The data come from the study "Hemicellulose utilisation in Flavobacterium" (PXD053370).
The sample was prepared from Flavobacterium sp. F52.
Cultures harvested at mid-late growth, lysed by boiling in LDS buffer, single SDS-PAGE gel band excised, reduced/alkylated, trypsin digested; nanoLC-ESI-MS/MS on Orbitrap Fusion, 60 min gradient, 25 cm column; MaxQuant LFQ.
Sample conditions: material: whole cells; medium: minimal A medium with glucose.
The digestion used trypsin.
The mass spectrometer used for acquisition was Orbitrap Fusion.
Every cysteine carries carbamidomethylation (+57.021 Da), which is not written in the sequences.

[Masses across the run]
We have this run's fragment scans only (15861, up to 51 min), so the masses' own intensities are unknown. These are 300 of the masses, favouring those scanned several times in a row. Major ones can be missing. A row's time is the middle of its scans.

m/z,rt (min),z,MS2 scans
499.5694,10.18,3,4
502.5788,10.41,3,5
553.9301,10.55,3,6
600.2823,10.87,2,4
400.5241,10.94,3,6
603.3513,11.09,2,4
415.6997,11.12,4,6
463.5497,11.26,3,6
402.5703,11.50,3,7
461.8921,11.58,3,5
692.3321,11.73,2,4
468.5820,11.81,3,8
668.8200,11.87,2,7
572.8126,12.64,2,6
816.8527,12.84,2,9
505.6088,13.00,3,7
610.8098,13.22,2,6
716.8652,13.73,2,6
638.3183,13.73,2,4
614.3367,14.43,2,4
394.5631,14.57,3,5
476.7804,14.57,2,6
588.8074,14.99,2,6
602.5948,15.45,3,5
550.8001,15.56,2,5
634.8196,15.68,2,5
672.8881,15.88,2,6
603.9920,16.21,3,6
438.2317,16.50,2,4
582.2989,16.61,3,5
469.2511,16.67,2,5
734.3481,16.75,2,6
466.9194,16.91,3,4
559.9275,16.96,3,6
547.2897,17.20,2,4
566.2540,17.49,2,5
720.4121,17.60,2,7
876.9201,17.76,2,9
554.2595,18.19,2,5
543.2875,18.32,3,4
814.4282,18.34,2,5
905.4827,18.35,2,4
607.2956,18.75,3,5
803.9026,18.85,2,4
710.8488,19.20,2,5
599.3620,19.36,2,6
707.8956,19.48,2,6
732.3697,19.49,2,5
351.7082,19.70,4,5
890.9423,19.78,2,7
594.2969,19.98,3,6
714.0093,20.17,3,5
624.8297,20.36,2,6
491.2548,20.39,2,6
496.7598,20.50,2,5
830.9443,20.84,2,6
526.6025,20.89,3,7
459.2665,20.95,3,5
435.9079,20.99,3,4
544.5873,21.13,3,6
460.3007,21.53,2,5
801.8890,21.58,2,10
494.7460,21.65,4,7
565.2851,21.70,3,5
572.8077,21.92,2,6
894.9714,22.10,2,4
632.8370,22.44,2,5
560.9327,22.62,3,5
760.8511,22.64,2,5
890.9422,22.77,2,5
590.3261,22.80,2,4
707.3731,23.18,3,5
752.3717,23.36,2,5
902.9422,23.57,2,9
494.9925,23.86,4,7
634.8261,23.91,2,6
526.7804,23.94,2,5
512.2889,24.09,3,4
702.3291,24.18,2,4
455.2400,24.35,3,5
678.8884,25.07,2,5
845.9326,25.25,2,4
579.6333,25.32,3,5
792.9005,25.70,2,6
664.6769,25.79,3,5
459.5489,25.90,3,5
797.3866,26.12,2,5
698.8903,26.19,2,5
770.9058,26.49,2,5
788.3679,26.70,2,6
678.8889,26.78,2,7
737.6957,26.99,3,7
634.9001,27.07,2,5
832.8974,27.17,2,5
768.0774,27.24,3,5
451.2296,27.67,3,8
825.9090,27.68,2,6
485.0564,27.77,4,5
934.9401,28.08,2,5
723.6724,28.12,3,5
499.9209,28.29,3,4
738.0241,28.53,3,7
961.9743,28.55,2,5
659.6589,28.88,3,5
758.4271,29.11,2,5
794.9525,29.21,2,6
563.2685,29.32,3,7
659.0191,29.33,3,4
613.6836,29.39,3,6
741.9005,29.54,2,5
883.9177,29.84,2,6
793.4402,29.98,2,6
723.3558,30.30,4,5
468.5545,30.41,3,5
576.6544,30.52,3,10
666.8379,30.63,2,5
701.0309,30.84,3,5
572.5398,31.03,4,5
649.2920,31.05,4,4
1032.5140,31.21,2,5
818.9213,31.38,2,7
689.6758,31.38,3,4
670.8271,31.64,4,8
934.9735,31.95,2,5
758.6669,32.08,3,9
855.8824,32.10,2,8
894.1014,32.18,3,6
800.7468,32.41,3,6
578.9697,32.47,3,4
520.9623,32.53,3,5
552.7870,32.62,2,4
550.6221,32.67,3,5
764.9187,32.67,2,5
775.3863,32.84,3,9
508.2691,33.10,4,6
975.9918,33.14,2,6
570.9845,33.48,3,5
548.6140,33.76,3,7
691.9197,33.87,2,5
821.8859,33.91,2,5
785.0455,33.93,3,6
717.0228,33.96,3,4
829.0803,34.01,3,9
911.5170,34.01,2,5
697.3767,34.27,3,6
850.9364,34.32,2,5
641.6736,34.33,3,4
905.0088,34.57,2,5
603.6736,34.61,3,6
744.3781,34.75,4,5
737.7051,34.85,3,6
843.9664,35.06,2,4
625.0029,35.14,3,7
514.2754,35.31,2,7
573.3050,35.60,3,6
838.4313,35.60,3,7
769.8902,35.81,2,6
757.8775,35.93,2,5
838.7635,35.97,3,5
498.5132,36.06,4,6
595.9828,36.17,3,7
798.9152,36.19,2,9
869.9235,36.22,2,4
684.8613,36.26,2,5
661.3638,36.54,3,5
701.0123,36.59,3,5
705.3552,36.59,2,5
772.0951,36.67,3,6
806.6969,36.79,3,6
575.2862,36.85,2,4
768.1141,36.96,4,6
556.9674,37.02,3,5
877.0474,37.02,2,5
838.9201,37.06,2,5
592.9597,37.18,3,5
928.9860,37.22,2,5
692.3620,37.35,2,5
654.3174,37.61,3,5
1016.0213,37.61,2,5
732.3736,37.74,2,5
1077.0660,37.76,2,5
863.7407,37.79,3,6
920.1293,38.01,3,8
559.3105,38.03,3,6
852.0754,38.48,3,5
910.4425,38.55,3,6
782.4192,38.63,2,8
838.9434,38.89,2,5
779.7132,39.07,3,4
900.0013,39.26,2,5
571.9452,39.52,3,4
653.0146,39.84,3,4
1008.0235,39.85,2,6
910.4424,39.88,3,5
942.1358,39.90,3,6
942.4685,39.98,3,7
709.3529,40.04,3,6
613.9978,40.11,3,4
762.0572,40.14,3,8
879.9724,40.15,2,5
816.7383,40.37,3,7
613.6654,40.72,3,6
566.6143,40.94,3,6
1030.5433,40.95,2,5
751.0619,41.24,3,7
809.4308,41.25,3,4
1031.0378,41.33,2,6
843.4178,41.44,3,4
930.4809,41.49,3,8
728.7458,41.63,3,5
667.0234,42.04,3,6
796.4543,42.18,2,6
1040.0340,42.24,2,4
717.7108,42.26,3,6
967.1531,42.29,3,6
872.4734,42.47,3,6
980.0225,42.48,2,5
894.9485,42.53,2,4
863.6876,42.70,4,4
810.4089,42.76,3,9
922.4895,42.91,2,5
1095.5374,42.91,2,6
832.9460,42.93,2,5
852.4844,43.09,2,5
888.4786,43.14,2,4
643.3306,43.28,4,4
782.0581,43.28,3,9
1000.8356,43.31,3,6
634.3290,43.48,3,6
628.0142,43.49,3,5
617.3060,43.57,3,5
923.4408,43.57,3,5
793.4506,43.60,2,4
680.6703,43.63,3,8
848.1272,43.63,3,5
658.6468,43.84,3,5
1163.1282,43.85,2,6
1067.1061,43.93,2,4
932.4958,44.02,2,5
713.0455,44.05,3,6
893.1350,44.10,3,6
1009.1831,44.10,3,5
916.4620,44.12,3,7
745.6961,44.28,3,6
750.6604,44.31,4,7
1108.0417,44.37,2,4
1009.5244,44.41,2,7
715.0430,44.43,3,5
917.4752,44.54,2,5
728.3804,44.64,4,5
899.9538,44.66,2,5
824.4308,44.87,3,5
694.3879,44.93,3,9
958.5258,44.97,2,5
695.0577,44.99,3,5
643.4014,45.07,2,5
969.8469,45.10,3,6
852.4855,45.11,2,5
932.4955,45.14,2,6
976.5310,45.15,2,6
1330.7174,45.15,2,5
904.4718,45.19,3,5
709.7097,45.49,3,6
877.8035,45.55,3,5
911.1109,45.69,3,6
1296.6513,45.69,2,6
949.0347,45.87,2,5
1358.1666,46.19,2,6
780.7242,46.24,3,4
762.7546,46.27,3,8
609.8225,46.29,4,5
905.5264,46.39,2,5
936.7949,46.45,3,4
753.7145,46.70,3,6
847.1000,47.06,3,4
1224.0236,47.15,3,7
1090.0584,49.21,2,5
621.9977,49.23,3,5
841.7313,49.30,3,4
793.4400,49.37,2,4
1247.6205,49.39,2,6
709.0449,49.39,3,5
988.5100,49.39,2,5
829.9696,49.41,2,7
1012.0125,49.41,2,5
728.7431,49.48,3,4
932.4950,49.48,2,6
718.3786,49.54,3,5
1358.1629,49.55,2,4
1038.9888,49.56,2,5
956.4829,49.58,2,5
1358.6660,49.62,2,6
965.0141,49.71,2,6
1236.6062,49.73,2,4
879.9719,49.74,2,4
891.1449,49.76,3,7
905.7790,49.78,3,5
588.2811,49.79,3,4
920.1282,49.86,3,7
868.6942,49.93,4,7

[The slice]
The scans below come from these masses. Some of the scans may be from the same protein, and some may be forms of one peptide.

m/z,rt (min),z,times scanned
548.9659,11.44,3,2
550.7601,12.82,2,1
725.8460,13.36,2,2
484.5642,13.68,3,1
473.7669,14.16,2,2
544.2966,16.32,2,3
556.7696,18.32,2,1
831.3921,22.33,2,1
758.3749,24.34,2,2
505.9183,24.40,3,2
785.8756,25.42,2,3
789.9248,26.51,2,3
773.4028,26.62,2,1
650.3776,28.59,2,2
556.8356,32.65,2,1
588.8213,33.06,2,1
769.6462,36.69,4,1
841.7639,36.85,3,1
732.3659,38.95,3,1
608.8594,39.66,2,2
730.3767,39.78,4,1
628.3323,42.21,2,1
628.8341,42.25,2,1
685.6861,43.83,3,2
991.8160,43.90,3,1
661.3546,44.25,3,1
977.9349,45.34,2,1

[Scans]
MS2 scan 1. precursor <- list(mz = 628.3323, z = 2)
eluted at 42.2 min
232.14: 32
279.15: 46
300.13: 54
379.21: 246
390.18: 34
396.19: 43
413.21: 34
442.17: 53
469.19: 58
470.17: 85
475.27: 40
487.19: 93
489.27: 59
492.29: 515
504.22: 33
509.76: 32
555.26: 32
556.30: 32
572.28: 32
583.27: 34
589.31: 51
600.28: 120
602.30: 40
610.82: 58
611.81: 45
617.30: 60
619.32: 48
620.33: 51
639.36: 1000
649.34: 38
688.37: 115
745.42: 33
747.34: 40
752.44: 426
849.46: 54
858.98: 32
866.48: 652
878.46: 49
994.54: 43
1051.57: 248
Call: GFGQNLFLFGR, probability 99%
Source protein: Molybdate transport system ATP-binding protein (SAMN02927916_1309, A0ABY0LGS9, Flavobacterium anhuiense)
Labelled peaks: 232.14 is y2 | 300.13 is internal-GQN | 379.21 is y3 | 390.18 is b4 | 413.21 is internal-GQNL | 475.27 is y4-NH3 | 487.19 is b5-NH3 | 492.29 is y4 | 504.22 is b5 | 589.31 is a6 | 600.28 is b6-NH3 | 617.30 is b6 | 619.32 is p-H2O++ | 639.36 is y5 | 747.34 is b7-NH3 | 752.44 is y6 | 849.46 is y7-NH3 | 866.48 is y7 | 994.54 is y8 | 1051.57 is y9

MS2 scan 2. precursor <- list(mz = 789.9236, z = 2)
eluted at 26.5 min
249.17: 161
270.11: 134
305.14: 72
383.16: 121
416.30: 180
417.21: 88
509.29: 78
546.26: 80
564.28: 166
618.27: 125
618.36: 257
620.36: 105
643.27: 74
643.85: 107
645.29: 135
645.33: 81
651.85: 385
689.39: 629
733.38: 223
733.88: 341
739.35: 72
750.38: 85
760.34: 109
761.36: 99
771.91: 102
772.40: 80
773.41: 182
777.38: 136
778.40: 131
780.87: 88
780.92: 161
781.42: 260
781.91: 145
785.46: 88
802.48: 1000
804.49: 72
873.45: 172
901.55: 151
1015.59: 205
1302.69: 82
Call: LYGTENVIASDIRK, probability 99%
Labelled peaks: 416.30 is y3 | 417.21 is b4-H2O | 546.26 is b5-H2O | 618.36 is y5 | 651.85 is y12++ | 689.39 is y6 | 733.38 is y13++ | 733.88 is y13++ 13C | 760.34 is b7-NH3 | 777.38 is b7 | 780.92 is p-H2O++ | 781.42 is p-NH3++ | 785.46 is y7-NH3 | 802.48 is y7 | 873.45 is b8-NH3 | 901.55 is y8 | 1015.59 is y9 | 1302.69 is y12

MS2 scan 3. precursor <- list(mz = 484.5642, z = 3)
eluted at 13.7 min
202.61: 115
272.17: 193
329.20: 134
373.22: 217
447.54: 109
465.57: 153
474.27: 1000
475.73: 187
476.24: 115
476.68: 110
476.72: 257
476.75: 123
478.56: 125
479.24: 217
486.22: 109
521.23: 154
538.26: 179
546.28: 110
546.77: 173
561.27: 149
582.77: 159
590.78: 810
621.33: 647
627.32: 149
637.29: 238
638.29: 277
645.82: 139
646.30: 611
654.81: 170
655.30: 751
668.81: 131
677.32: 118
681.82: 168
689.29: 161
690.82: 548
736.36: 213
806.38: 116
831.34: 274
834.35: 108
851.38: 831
Call: AAESNKN[+0.9840]DFTTPR, probability 98%
Source protein: Uncharacterized protein (NU08_4247, A0A444VSW8, Flavobacterium anhuiense)
Labelled peaks: 272.17 is y2 | 373.22 is y3 | 474.27 is y4 | 478.56 is p-H2O+++ | 538.26 is y9-H2O++ | 590.78 is y10++ | 621.33 is y5 | 646.30 is y11-H2O++ | 655.30 is y11++ | 681.82 is y12-H2O++ | 690.82 is y12++ | 736.36 is y6 | 831.34 is b8 | 834.35 is y7-NH3 | 851.38 is y7

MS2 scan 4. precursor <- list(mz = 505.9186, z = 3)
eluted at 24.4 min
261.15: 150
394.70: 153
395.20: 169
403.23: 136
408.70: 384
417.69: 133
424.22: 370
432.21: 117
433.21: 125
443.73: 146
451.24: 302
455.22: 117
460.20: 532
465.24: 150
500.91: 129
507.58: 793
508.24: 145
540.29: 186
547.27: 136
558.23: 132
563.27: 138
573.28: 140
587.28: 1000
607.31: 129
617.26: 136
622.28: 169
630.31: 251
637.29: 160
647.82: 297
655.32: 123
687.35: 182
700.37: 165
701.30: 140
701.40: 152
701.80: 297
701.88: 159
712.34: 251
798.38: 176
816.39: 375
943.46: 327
Call: AHNHLGWIYYNK, probability 99%
Source protein: Putative O-linked GlcNAc transferase (NU08_4490, A0A444VS91, Flavobacterium anhuiense)
Labelled peaks: 261.15 is y2 | 408.70 is b7++ | 424.22 is y3 | 432.21 is a4 | 443.73 is y6++ | 460.20 is b4 | 465.24 is b8++ | 573.28 is b5 | 587.28 is y4 | 630.31 is b6 | 700.37 is y5 | 798.38 is b7-H2O | 816.39 is b7 | 943.46 is y7

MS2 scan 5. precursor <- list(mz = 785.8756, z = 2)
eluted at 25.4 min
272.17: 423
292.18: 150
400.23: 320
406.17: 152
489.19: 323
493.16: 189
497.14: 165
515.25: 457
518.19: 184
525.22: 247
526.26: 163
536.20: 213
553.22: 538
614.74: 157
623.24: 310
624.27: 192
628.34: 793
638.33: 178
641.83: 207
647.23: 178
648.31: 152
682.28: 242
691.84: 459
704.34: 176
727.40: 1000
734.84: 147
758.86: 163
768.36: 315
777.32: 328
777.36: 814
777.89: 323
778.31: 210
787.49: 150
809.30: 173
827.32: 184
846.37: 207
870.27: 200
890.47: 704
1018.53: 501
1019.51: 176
Call: STSNYQYVIDQPR, probability 99%
Source protein: Tetratricopeptide repeat-containing protein (SAMN02927916_1664, A0ABY0LKE0, Flavobacterium anhuiense)
Labelled peaks: 272.17 is y2 | 400.23 is y3 | 406.17 is internal-NYQ | 515.25 is y4 | 536.20 is b5-NH3 | 553.22 is b5 | 628.34 is y5 | 648.31 is y10++ | 691.84 is y11++ | 727.40 is y6 | 777.36 is p-NH3++ | 827.32 is b7-NH3 | 890.47 is y7 | 1018.53 is y8

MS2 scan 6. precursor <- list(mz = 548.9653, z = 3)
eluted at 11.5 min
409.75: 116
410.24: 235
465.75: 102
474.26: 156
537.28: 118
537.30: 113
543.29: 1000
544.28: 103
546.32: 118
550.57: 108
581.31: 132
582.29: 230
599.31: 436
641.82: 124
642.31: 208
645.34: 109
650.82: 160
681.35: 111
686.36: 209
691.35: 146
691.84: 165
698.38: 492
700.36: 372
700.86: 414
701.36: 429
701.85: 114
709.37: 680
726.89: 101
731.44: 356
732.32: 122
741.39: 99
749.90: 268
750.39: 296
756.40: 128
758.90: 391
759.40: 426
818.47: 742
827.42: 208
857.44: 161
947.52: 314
Call: KVQENVESGKNSVVK, probability 99%
Labelled peaks: 409.75 is y8++ | 465.75 is y9-NH3++ | 474.26 is y9++ | 543.29 is p-NH3+++ | 546.32 is y5 | 581.31 is b5-H2O | 582.29 is b5-NH3 | 599.31 is b5 | 641.82 is b12-H2O++ | 642.31 is b12-NH3++ | 645.34 is y12++ | 650.82 is b12++ | 681.35 is b6-NH3 | 691.35 is b13-H2O++ | 691.84 is b13-NH3++ | 698.38 is b6 | 700.36 is b13++ | 700.86 is y13-NH3++ | 701.36 is y13-NH3++ 13C | 709.37 is y13++ | 731.44 is y7 | 741.39 is b14-NH3++ | 749.90 is b14++ | 750.39 is y14-NH3++ | 758.90 is y14++ | 759.40 is y14++ 13C | 818.47 is y8 | 827.42 is b7 | 947.52 is y9

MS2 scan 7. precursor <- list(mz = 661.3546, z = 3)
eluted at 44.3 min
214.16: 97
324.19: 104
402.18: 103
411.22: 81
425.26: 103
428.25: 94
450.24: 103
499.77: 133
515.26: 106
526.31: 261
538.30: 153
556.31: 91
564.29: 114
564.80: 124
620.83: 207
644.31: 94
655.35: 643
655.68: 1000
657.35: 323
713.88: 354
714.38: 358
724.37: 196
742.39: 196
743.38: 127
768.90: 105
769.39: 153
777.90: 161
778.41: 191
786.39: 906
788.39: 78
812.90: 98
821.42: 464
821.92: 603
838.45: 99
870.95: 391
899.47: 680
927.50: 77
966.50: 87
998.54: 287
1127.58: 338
Call: NIVTQWLEVIEMTHLR, probability 99%
Source protein: Molybdate transport system ATP-binding protein (SAMN02927916_1309, A0ABY0LGS9, Flavobacterium anhuiense)
Labelled peaks: 425.26 is y3 | 428.25 is b4 | 450.24 is y7++ | 499.77 is y8++ | 515.26 is internal-VTQW | 526.31 is y4 | 538.30 is b5-H2O | 556.31 is b5 | 564.29 is y9++ | 620.83 is y10++ | 655.35 is p-H2O+++ | 655.68 is p-NH3+++ | 657.35 is y5 | 713.88 is y11++ | 714.38 is y11++ 13C | 724.37 is b6-H2O | 742.39 is b6 | 768.90 is y12-H2O++ | 769.39 is y12-NH3++ | 777.90 is y12++ | 778.41 is y12++ 13C | 786.39 is y6 | 899.47 is y7 | 966.50 is b8-H2O | 998.54 is y8 | 1127.58 is y9

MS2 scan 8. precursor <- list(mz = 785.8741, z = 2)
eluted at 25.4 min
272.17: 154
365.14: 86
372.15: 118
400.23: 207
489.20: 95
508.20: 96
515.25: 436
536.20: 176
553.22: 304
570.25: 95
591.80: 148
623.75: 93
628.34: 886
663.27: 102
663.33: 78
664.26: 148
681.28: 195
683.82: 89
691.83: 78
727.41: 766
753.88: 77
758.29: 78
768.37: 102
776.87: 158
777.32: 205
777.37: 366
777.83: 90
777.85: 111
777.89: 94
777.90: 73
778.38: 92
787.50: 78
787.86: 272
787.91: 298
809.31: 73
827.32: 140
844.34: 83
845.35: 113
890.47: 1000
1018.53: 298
The same precursor as scan 5 and at about the same time. Recurring here: scan 5's y2, y3, y4, y5, y6, y7, y8 and y11++.
Call: STSNYQYVIDQPR, probability 99%
Source protein: Tetratricopeptide repeat-containing protein (SAMN02927916_1664, A0ABY0LKE0, Flavobacterium anhuiense)
Labelled peaks: 272.17 is y2 | 365.14 is internal-SNY | 372.15 is b4-H2O | 400.23 is y3 | 515.25 is y4 | 536.20 is b5-NH3 | 553.22 is b5 | 628.34 is y5 | 663.27 is b6-H2O | 664.26 is b6-NH3 | 681.28 is b6 | 691.83 is y11++ | 727.41 is y6 | 776.87 is p-H2O++ | 777.37 is p-NH3++ | 827.32 is b7-NH3 | 844.34 is b7 | 890.47 is y7 | 1018.53 is y8

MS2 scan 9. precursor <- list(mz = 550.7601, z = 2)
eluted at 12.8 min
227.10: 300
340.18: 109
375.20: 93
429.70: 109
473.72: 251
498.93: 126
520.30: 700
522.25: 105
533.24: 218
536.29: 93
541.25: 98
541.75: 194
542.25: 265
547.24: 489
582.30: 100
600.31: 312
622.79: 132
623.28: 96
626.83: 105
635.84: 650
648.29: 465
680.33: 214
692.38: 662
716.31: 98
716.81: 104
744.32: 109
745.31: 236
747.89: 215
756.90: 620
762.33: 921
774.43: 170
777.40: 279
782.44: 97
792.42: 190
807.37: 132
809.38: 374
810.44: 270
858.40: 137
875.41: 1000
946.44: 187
Call: GPHENYIDR, probability 90%
Labelled peaks: 473.72 is y7++ | 522.25 is y8++ | 541.75 is p-H2O++ | 680.33 is y5 | 809.38 is y6 | 946.44 is y7

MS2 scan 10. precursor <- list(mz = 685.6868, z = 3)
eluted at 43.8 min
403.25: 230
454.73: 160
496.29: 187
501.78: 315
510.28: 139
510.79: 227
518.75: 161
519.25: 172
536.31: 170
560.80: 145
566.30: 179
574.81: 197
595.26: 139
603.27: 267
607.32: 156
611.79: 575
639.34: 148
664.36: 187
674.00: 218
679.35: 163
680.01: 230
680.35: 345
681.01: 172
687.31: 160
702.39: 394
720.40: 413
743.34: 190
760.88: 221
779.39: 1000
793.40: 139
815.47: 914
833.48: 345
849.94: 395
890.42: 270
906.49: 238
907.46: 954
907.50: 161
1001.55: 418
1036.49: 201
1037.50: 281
Call: ENILHLLWEQDQFLEK, probability 99%
Source protein: Prolyl tripeptidyl peptidase (ptpA_3, A0AAC9D2F6, Flavobacterium anhuiense)
Labelled peaks: 501.78 is b8-NH3++ | 510.28 is b8++ | 518.75 is y8++ | 519.25 is y8++ 13C | 536.31 is y4 | 566.30 is b9-NH3++ | 574.81 is b9++ | 603.27 is y9-NH3++ | 607.32 is b5 | 611.79 is y9++ | 664.36 is y5 | 680.01 is p-NH3+++ | 680.35 is p-NH3+++ 13C | 702.39 is b6-H2O | 720.40 is b6 | 779.39 is y6 | 793.40 is y12++ | 815.47 is b7-H2O | 833.48 is b7 | 849.94 is y13++ | 890.42 is y7-NH3 | 906.49 is y14++ | 907.46 is y7 | 1001.55 is b8-H2O | 1036.49 is y8

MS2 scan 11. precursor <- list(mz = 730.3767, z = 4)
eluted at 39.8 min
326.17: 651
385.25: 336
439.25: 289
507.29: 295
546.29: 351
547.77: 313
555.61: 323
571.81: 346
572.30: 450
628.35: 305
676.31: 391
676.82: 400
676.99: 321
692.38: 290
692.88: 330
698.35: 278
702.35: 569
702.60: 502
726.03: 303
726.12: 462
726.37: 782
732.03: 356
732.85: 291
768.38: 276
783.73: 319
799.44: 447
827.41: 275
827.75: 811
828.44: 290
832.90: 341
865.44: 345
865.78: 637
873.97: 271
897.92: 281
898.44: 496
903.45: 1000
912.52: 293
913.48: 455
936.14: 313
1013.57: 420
Call: no peptide assigned

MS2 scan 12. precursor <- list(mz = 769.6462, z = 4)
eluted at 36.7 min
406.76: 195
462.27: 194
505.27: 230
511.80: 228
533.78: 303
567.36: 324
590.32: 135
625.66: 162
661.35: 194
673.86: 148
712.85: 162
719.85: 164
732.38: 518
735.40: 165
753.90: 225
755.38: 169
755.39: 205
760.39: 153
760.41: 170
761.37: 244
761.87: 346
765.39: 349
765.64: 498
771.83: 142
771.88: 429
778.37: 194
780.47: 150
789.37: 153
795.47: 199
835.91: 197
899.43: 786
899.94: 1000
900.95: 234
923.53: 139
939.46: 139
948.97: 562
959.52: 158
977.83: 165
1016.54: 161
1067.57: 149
Call: KTENIEILM[+15.9949]NHDTLEVLGDNNVVHAIK, probability 90%
Labelled peaks: 505.27 is y9++ | 533.78 is y10++ | 567.36 is y5 | 590.32 is y11++ | 765.39 is p-NH3++++ | 765.64 is p-NH3++++ 13C | 778.37 is b13++ | 780.47 is y7 | 899.43 is b15++ | 899.94 is b15++ 13C | 939.46 is b25+++ | 948.97 is b16++

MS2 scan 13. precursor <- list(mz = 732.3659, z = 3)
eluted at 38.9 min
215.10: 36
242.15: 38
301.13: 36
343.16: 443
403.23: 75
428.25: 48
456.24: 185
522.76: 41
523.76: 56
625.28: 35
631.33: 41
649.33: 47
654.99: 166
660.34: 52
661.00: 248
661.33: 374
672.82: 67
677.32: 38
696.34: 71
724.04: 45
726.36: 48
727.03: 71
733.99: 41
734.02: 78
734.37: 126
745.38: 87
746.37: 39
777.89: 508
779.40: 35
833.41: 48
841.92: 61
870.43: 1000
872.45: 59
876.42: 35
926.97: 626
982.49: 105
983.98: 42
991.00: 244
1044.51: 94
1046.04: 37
Call: DVQIGQPIHYPAMNIDIDR, probability 99%
Source protein: Swarming motility protein SwrC (swrC, A0AAC9D296, Flavobacterium anhuiense)
Labelled peaks: 215.10 is b2 | 242.15 is internal-QI | 301.13 is internal-HY | 343.16 is b3 | 403.23 is y3 | 428.25 is a4 | 456.24 is b4 | 522.76 is y9++ | 631.33 is y5 | 660.34 is b12++ | 661.00 is y17+++ | 661.33 is y17+++ 13C | 672.82 is y11++ | 726.36 is p-H2O+++ | 745.38 is y6 | 777.89 is y13++ | 833.41 is y14-NH3++ | 841.92 is y14++ | 870.43 is y15++ | 876.42 is y7 | 926.97 is y16++ | 982.49 is y17-NH3++ | 991.00 is y17++ | 1044.51 is y9

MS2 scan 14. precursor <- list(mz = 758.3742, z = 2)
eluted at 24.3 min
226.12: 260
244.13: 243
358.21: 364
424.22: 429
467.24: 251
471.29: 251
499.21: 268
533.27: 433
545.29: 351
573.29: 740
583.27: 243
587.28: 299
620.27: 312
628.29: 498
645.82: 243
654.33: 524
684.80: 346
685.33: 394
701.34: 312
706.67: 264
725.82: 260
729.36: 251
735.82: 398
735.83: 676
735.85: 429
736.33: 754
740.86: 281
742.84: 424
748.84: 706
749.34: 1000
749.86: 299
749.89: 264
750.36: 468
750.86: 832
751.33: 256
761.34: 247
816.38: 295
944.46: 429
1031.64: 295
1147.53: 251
Same neutral mass as scan 4, at another charge and at about the same time. Recurring here: scan 4's b5, b7, y3 and y4.
Call: AHNHLGWIYYNK, probability 99%
Source protein: Putative O-linked GlcNAc transferase (NU08_4490, A0A444VS91, Flavobacterium anhuiense)
Labelled peaks: 244.13 is y2-NH3 | 424.22 is y3 | 545.29 is a5 | 573.29 is b5 | 587.28 is y4 | 645.82 is y10-NH3++ | 654.33 is y10++ | 685.33 is b11++ | 749.86 is p-NH3++ | 750.36 is p-NH3++ 13C | 750.86 is p-NH3++ 13C2 | 816.38 is b7

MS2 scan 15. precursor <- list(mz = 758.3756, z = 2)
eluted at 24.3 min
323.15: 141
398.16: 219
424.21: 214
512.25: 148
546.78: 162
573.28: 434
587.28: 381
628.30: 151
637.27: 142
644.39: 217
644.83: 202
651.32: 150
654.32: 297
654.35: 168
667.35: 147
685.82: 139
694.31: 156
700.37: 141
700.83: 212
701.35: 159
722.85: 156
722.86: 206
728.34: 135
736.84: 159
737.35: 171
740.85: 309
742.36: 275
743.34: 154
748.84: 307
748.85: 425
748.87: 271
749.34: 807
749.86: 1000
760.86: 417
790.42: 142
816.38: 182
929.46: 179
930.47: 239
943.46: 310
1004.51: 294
Same neutral mass as scan 4, in a different charge state and at about the same time. The peaks in common include scan 4's b5, b7, y3, y4, y5 and y7.
Call: AHNHLGWIYYNK, probability 99%
Source protein: Putative O-linked GlcNAc transferase (NU08_4490, A0A444VS91, Flavobacterium anhuiense)
Labelled peaks: 323.15 is b3 | 424.21 is y3 | 546.78 is b9++ | 573.28 is b5 | 587.28 is y4 | 628.30 is b10++ | 654.32 is y10++ | 700.37 is y5 | 722.86 is y11++ | 749.86 is p-NH3++ | 816.38 is b7 | 929.46 is b8 | 943.46 is y7

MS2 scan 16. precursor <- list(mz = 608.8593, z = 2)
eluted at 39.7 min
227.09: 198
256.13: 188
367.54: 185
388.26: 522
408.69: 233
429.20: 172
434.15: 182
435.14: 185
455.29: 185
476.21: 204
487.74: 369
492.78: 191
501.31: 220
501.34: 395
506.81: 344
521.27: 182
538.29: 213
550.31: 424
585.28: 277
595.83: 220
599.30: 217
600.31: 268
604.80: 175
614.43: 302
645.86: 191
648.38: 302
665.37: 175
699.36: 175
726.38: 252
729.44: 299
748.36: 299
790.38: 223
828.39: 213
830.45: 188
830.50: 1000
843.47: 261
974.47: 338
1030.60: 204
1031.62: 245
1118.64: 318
Call: VSSLTDLILQK, probability 99%
Source protein: DUF1599 domain-containing protein (UN65_06305, A0AAI8GAL7, Flavobacterium columnare)
Labelled peaks: 256.13 is b3-H2O | 388.26 is y3 | 501.34 is y4 | 506.81 is y9-H2O++ | 585.28 is b6-H2O | 614.43 is y5 | 729.44 is y6 | 830.50 is y7 | 1030.60 is y9

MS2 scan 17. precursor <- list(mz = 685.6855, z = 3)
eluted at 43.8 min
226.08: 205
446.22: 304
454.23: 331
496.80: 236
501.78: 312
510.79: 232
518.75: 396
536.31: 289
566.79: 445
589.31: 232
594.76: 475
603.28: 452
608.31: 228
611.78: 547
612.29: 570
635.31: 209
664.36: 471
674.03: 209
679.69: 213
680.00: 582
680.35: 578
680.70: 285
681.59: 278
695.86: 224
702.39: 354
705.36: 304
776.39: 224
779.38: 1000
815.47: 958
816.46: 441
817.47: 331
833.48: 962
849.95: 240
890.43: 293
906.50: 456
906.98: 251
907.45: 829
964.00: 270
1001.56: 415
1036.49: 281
The same precursor as scan 10 and at about the same time. Recurring here: that scan's y5, y6, y7, y8, y8++, y9++, y13++ and y14++.
Call: ENILHLLWEQDQFLEK, probability 99%
Source protein: Prolyl tripeptidyl peptidase (ptpA_3, A0AAC9D2F6, Flavobacterium anhuiense)
Labelled peaks: 226.08 is b2-H2O | 454.23 is y7++ | 501.78 is b8-NH3++ | 518.75 is y8++ | 536.31 is y4 | 589.31 is b5-H2O | 603.28 is y9-NH3++ | 611.78 is y9++ | 612.29 is y9++ 13C | 664.36 is y5 | 679.69 is p-H2O+++ | 702.39 is b6-H2O | 779.38 is y6 | 815.47 is b7-H2O | 816.46 is b7-NH3 | 833.48 is b7 | 849.95 is y13++ | 890.43 is y7-NH3 | 906.50 is y14++ | 907.45 is y7 | 1001.56 is b8-H2O | 1036.49 is y8

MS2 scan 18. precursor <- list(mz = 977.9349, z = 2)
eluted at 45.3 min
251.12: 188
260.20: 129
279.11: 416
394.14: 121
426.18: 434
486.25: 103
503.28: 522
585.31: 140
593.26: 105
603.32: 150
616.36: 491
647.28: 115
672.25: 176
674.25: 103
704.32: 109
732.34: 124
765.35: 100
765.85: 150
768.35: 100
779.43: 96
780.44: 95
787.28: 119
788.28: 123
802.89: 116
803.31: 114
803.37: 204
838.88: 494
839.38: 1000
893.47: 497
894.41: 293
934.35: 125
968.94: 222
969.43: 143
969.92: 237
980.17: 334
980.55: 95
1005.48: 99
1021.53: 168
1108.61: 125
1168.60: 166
Call: FMFMDDFQNYINELK, probability 99%
Source protein: Exodeoxyribonuclease (NU08_2994, A0A444VWY1, Flavobacterium anhuiense)
Labelled peaks: 251.12 is a2 | 260.20 is y2 | 279.11 is b2 | 394.14 is internal-FMD | 426.18 is b3 | 486.25 is y4-NH3 | 503.28 is y4 | 616.36 is y5 | 672.25 is b5 | 765.35 is y12++ | 765.85 is y12++ 13C | 779.43 is y6 | 787.28 is b6 | 838.88 is y13++ | 893.47 is y7 | 934.35 is b7 | 969.43 is p-NH3++ | 969.92 is p-NH3++ 13C | 1021.53 is y8 | 1168.60 is y9

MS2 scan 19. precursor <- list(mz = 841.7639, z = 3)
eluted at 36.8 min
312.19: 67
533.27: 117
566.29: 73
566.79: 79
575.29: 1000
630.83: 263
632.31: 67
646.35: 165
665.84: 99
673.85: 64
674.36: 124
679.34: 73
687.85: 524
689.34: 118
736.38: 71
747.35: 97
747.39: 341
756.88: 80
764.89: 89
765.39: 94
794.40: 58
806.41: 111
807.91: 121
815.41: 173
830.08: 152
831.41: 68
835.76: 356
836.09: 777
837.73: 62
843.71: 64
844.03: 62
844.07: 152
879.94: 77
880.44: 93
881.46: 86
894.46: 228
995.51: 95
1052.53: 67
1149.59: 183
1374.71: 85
Call: TPILLVHGEADNNPGTFTLQTER, probability 90%
Source protein: Prolyl tripeptidyl peptidase (ptpA_3, A0AAC9D2F6, Flavobacterium anhuiense)
Labelled peaks: 312.19 is b3 | 533.27 is y4 | 566.29 is y10-H2O++ | 566.79 is y10-H2O++ 13C | 575.29 is y10++ | 630.83 is b12++ | 632.31 is y11++ | 646.35 is y5 | 679.34 is b13-NH3++ | 687.85 is b13++ | 689.34 is y12++ | 736.38 is b14++ | 747.39 is y6 | 764.89 is b15++ | 765.39 is b15++ 13C | 806.41 is b16-H2O++ | 815.41 is b16++ | 835.76 is p-H2O+++ | 836.09 is p-NH3+++ | 879.94 is b17-H2O++ | 880.44 is b17-NH3++ | 894.46 is y7 | 995.51 is y8 | 1052.53 is y9 | 1149.59 is y10

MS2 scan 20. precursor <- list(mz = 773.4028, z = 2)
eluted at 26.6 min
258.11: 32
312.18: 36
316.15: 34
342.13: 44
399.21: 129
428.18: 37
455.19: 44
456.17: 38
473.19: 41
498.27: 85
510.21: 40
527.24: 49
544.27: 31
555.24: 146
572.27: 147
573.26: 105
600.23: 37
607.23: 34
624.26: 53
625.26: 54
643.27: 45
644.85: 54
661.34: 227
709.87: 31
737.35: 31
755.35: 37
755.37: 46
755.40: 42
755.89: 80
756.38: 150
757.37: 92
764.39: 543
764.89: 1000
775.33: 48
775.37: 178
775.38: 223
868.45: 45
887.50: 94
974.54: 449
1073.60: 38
Call: QETNVSILYVSHR, probability 99%
Source protein: Molybdate transport system ATP-binding protein (SAMN02927916_1309, A0ABY0LGS9, Flavobacterium anhuiense)
Labelled peaks: 258.11 is b2 | 312.18 is y2 | 342.13 is b3-NH3 | 399.21 is y3 | 455.19 is b4-H2O | 456.17 is b4-NH3 | 498.27 is y4 | 544.27 is a5 | 555.24 is b5-NH3 | 572.27 is b5 | 644.85 is y11++ | 661.34 is y5 | 755.35 is b7-NH3 | 764.39 is p-H2O++ | 764.89 is p-NH3++ | 887.50 is y7 | 974.54 is y8 | 1073.60 is y9

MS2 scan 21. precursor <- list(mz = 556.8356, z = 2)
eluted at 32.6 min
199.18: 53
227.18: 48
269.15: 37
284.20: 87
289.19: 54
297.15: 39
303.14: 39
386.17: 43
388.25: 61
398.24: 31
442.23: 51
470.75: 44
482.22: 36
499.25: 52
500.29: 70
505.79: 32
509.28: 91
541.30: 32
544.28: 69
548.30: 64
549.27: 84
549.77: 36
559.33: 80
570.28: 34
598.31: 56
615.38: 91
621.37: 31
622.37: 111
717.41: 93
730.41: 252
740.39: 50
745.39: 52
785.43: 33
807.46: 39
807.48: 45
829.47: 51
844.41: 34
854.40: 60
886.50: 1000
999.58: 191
Call: ILGVDNIVAAK, probability 99%
Source protein: Uncharacterized protein (NU08_2461, A0A444VY79, Flavobacterium anhuiense)
Labelled peaks: 227.18 is b2 | 284.20 is b3 | 289.19 is y3 | 386.17 is internal-GVDN | 388.25 is y4 | 398.24 is internal-NIVA | 442.23 is internal-VDNI | 500.29 is y10++ | 615.38 is y6 | 730.41 is y7 | 807.46 is b8-NH3 | 829.47 is y8 | 886.50 is y9 | 999.58 is y10

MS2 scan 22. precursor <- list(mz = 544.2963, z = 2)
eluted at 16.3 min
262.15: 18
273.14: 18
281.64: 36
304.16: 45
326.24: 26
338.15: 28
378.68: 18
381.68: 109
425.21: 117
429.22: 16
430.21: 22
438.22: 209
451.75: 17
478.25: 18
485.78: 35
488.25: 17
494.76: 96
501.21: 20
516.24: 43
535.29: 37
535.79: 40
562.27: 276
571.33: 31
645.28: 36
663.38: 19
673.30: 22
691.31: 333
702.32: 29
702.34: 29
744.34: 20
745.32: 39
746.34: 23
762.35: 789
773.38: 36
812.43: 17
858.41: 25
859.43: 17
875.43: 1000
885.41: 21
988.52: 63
Call: VIIAEHYSR, probability 99%
Labelled peaks: 262.15 is y2 | 281.64 is y4++ | 326.24 is b3 | 338.15 is internal-AEH | 381.68 is y6++ | 425.21 is y3 | 429.22 is y7-H2O++ | 438.22 is y7++ | 494.76 is y8++ | 501.21 is internal-AEHY | 535.29 is p-H2O++ | 535.79 is p-NH3++ | 562.27 is y4 | 663.38 is b6 | 673.30 is y5-H2O | 691.31 is y5 | 744.34 is y6-H2O | 745.32 is y6-NH3 | 762.35 is y6 | 858.41 is y7-NH3 | 875.43 is y7 | 988.52 is y8

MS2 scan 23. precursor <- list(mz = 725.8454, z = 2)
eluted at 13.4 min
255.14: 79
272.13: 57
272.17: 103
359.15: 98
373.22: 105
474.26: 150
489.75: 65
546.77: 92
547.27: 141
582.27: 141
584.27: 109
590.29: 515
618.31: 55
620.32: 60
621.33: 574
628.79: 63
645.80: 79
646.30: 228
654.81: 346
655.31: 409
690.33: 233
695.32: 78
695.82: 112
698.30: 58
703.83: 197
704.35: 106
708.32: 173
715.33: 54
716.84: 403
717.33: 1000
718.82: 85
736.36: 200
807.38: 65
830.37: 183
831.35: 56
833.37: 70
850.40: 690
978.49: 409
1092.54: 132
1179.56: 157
Relative to scan 3, this peptide measures about 0.99 Da lighter. The peaks in common include that scan's y2, y3, y4, y5 and y6. Moved by the same mass, divided by the ion's charge: scan 3's y7 to 850.40, y10++ to 590.29, y11++ to 654.81, y12++ to 690.33.
Call: AAESNKNDFTTPR, probability 99%
Source protein: Uncharacterized protein (NU08_4247, A0A444VSW8, Flavobacterium anhuiense)
Labelled peaks: 255.14 is y2-NH3 | 272.17 is y2 | 359.15 is b4 | 373.22 is y3 | 474.26 is y4 | 489.75 is y8++ | 546.77 is y9++ | 584.27 is b6-NH3 | 590.29 is y10++ | 621.33 is y5 | 645.80 is y11-H2O++ | 646.30 is y11-NH3++ | 654.81 is y11++ | 655.31 is y11++ 13C | 690.33 is y12++ | 698.30 is b7-NH3 | 715.33 is b7 | 716.84 is p-H2O++ | 717.33 is p-NH3++ | 736.36 is y6 | 833.37 is y7-NH3 | 850.40 is y7 | 978.49 is y8 | 1092.54 is y9 | 1179.56 is y10

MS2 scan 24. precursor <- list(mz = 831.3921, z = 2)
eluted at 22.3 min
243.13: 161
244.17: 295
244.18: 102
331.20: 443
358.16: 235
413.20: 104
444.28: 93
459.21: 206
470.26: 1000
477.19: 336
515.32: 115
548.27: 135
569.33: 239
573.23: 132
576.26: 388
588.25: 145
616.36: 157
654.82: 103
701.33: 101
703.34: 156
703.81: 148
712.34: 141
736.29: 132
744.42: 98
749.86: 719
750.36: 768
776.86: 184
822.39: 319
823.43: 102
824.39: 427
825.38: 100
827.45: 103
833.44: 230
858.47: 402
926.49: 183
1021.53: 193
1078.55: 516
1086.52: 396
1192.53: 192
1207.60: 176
Call: YPSEVCTQQVPEPK, probability 99%
Source protein: Lipoprotein (BB050_04239, A0AAC9D697, Flavobacterium anhuiense)
Labelled peaks: 244.17 is y2 | 413.20 is internal-PSEV | 470.26 is y4 | 477.19 is b4 | 548.27 is a5 | 569.33 is y5 | 573.23 is internal-PSEVC | 576.26 is b5 | 701.33 is y12++ | 736.29 is b6 | 749.86 is y13++ | 750.36 is y13++ 13C | 822.39 is p-H2O++ | 926.49 is y8 | 1086.52 is y9 | 1192.53 is b10

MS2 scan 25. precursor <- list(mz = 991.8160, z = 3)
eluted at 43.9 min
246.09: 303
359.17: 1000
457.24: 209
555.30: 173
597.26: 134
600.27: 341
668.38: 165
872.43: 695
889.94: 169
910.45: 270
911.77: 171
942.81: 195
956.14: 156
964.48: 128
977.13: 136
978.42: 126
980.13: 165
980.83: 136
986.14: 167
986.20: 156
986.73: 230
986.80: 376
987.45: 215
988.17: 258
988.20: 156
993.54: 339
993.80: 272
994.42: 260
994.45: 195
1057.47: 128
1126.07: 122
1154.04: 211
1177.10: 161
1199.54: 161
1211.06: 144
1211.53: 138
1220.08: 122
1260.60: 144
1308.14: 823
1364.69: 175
Call: MNLPVIYIAHPFGGYTPDQMEAYFAK, probability 60% or none of these, probability 40%
Source protein: Swarming motility protein SwrC (swrC, A0AAC9D296, Flavobacterium anhuiense), if the peptide is right
Labelled peaks: 246.09 is b2 | 359.17 is b3 | 555.30 is b5 | 600.27 is y10++ | 668.38 is b6 | 872.43 is y23+++ | 986.14 is p-NH3+++ | 987.45 is y8 | 1199.54 is y10 | 1308.14 is y23++ | 1364.69 is y24++

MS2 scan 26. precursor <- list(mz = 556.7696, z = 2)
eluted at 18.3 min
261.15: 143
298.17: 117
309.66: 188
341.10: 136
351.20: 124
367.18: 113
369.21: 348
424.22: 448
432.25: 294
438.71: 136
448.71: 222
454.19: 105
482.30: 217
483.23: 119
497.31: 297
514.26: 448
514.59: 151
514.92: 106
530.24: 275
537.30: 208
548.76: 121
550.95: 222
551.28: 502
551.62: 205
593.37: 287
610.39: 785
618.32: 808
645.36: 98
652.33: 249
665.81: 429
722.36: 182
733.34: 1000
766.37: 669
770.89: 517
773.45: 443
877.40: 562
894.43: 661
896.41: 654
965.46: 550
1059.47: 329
Call: FAQNDLYNK, probability 99%
Source protein: Uncharacterized protein (NU08_2461, A0A444VY79, Flavobacterium anhuiense)
Labelled peaks: 261.15 is y2 | 424.22 is y3 | 438.71 is y7-H2O++ | 483.23 is y8++ | 537.30 is y4 | 652.33 is y5 | 766.37 is y6 | 877.40 is y7-NH3 | 894.43 is y7 | 965.46 is y8
Probably co-isolated: KPISAIYYDGEKER (3+), giving 432.25 is y3 | 497.31 is b5 | 610.39 is b6 | 618.32 is y5 | 733.34 is y6 | 773.45 is b7 | 896.41 is y7 | 1059.47 is y8

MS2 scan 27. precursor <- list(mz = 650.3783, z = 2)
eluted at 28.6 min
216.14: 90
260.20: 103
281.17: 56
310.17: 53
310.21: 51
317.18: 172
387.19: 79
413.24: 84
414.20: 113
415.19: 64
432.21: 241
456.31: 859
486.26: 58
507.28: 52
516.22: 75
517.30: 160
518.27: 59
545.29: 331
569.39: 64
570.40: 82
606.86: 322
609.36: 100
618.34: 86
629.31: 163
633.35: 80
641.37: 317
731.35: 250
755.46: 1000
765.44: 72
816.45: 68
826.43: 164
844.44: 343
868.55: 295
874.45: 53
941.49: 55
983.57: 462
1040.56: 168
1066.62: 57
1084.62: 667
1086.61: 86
Call: SKTDIGEIPVLK, probability 99%
Source protein: Swarming motility protein SwrC (swrC, A0AAC9D296, Flavobacterium anhuiense)
Labelled peaks: 216.14 is b2 | 260.20 is y2 | 317.18 is b3 | 387.19 is internal-TDIG | 414.20 is b4-H2O | 432.21 is b4 | 456.31 is y4 | 517.30 is a5 | 545.29 is b5 | 569.39 is y5 | 606.86 is y11++ | 641.37 is p-H2O++ | 731.35 is b7 | 755.46 is y7 | 826.43 is b8-H2O | 844.44 is b8 | 868.55 is y8 | 941.49 is b9 | 983.57 is y9 | 1040.56 is b10 | 1066.62 is y10-H2O | 1084.62 is y10

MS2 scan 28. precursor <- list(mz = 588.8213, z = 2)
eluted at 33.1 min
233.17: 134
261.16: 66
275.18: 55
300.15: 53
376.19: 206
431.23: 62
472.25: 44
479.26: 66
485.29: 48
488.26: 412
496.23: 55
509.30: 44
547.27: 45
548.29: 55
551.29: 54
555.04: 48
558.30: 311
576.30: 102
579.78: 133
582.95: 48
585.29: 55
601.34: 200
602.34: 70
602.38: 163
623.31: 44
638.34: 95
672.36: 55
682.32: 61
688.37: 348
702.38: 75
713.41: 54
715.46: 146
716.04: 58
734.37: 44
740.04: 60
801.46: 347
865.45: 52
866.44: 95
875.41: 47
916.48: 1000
Call: FIDLSIGQQR, probability 99%
Source protein: Molybdate transport system ATP-binding protein (SAMN02927916_1309, A0ABY0LGS9, Flavobacterium anhuiense)
Labelled peaks: 233.17 is a2 | 261.16 is b2 | 376.19 is b3 | 431.23 is y3 | 488.26 is y4 | 558.30 is b5-H2O | 576.30 is b5 | 601.34 is y5 | 688.37 is y6 | 801.46 is y7 | 916.48 is y8

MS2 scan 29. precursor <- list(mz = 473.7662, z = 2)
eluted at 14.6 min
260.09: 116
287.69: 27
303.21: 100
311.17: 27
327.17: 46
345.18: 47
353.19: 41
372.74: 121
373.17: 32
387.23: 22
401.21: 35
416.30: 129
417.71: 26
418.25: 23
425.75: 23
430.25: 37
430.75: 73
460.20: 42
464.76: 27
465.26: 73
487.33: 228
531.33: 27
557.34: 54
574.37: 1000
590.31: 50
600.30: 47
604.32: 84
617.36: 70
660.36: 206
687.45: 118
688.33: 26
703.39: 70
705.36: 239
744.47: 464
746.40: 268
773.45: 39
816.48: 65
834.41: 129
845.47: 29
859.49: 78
Call: SDGLSAIKR, probability 99%
Source protein: Lactate utilization protein B/C (BB050_00046, A0A1G5DPI0, Flavobacterium anhuiense)
Labelled peaks: 260.09 is b3 | 287.69 is y5++ | 303.21 is y2 | 345.18 is a4 | 372.74 is y7++ | 373.17 is b4 | 416.30 is y3 | 430.25 is y8++ | 460.20 is b5 | 464.76 is p-H2O++ | 465.26 is p-NH3++ | 487.33 is y4 | 557.34 is y5-NH3 | 574.37 is y5 | 687.45 is y6 | 744.47 is y7 | 859.49 is y8

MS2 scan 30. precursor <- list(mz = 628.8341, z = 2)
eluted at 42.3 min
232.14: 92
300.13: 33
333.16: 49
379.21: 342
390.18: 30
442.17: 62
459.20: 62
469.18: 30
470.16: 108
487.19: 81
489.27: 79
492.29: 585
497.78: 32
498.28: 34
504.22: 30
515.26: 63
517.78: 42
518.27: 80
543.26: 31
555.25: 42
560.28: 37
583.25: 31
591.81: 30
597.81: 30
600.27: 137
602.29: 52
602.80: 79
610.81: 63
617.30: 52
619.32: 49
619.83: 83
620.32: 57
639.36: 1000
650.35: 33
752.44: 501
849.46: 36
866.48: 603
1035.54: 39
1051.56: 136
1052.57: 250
Call: GFGQNLFLFGR at M+1, probability 99%
Source protein: Molybdate transport system ATP-binding protein (SAMN02927916_1309, A0ABY0LGS9, Flavobacterium anhuiense)
Labelled peaks: 232.14 is y2 | 300.13 is internal-GQN | 333.16 is internal-FGQ | 379.21 is y3 | 390.18 is b4 | 487.19 is b5-NH3 | 489.27 is y8-NH3++ | 492.29 is y4 | 497.78 is y8++ | 504.22 is b5 | 517.78 is y9-NH3++ | 518.27 is y9-NH3++ 13C | 600.27 is b6-NH3 | 617.30 is b6 | 619.32 is p-H2O++ | 619.83 is p-H2O++ 13C | 639.36 is y5 | 752.44 is y6 | 849.46 is y7-NH3 | 866.48 is y7 | 1051.56 is y9 | 1052.57 is y9 13C

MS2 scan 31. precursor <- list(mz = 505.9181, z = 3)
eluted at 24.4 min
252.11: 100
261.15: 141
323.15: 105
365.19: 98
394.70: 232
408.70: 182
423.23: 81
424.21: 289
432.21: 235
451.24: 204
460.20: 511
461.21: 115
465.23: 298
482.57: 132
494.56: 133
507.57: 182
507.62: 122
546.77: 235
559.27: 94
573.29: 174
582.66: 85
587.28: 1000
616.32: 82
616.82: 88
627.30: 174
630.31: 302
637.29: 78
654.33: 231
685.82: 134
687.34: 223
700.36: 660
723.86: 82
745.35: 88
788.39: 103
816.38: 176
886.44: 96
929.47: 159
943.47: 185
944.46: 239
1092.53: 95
The same neutral mass as scan 14, at another charge and at about the same time. Shared peaks include scan 14's b5, b7, y3, y4 and y10++.
Call: AHNHLGWIYYNK, probability 99%
Source protein: Putative O-linked GlcNAc transferase (NU08_4490, A0A444VS91, Flavobacterium anhuiense)
Labelled peaks: 252.11 is internal-HN | 261.15 is y2 | 323.15 is b3 | 365.19 is internal-NHL | 408.70 is b7++ | 424.21 is y3 | 432.21 is a4 | 460.20 is b4 | 465.23 is b8++ | 546.77 is b9++ | 573.29 is b5 | 587.28 is y4 | 630.31 is b6 | 654.33 is y10++ | 700.36 is y5 | 788.39 is a7 | 816.38 is b7 | 886.44 is y6 | 929.47 is b8 | 943.47 is y7 | 1092.53 is b9

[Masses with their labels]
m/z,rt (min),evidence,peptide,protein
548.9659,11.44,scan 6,KVQENVESGKNSVVK,-
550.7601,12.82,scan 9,GPHENYIDR,-
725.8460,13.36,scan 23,AAESNKNDFTTPR,Uncharacterized protein (A0A444VSW8)
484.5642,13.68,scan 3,AAESNKN[+0.9840]DFTTPR,Uncharacterized protein (A0A444VSW8)
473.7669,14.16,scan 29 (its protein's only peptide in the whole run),SDGLSAIKR,Lactate utilization protein B/C (A0A1G5DPI0) (rests on one peptide)
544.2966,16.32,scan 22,VIIAEHYSR,-
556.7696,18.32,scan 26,FAQNDLYNK,Uncharacterized protein (A0A444VY79)
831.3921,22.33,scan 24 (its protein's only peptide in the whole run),YPSEVCTQQVPEPK,Lipoprotein (A0AAC9D697) (rests on one peptide)
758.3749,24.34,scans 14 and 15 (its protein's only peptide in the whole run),AHNHLGWIYYNK,Putative O-linked GlcNAc transferase (A0A444VS91) (rests on one peptide)
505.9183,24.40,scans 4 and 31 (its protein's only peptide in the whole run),AHNHLGWIYYNK,Putative O-linked GlcNAc transferase (A0A444VS91) (rests on one peptide)
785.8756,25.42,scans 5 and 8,STSNYQYVIDQPR,Tetratricopeptide repeat-containing protein (A0ABY0LKE0)
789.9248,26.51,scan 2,LYGTENVIASDIRK,-
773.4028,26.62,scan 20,QETNVSILYVSHR,Molybdate transport system ATP-binding protein (A0ABY0LGS9)
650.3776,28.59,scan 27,SKTDIGEIPVLK,swrC
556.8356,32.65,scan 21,ILGVDNIVAAK,Uncharacterized protein (A0A444VY79)
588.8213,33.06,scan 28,FIDLSIGQQR,Molybdate transport system ATP-binding protein (A0ABY0LGS9)
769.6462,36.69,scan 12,KTENIEILM[+15.9949]NHDTLEVLGDNNVVHAIK,-
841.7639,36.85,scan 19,TPILLVHGEADNNPGTFTLQTER,Prolyl tripeptidyl peptidase (A0AAC9D2F6)
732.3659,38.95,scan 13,DVQIGQPIHYPAMNIDIDR,swrC
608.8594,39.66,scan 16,VSSLTDLILQK,DUF1599 domain-containing protein (A0AAI8GAL7)
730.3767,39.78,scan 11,unknown,-
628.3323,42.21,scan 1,GFGQNLFLFGR,Molybdate transport system ATP-binding protein (A0ABY0LGS9)
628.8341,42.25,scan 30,GFGQNLFLFGR at M+1,Molybdate transport system ATP-binding protein (A0ABY0LGS9)
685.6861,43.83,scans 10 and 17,ENILHLLWEQDQFLEK,Prolyl tripeptidyl peptidase (A0AAC9D2F6)
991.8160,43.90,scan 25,MNLPVIYIAHPFGGYTPDQMEAYFAK (uncertain),"swrC, if the peptide is right"
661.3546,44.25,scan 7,NIVTQWLEVIEMTHLR,Molybdate transport system ATP-binding protein (A0ABY0LGS9)
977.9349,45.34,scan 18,FMFMDDFQNYINELK,Exodeoxyribonuclease (A0A444VWY1)

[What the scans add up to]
- Scans 1, 7, 20, 28 and 30: 4 peptides of Molybdate transport system ATP-binding protein (SAMN02927916_1309, A0ABY0LGS9, Flavobacterium anhuiense). These scans cover residues 235-245, 301-316, 320-329 and 370-382 of its 413 residues.
- Scans 10, 17 and 19: 2 peptides of Prolyl tripeptidyl peptidase (ptpA_3, A0AAC9D2F6, Flavobacterium anhuiense). These scans cover residues 734-756 and 784-799 of its 803 residues.
- Scans 13 and 27: 2 peptides of Swarming motility protein SwrC (swrC, A0AAC9D296, Flavobacterium anhuiense). These scans cover residues 744-762 and 816-827 of its 1096 residues. Scan 25 may belong here too.
- Scans 21 and 26: 2 peptides of Uncharacterized protein (NU08_2461, A0A444VY79, Flavobacterium anhuiense). These scans cover residues 131-139 and 183-193 of its 284 residues.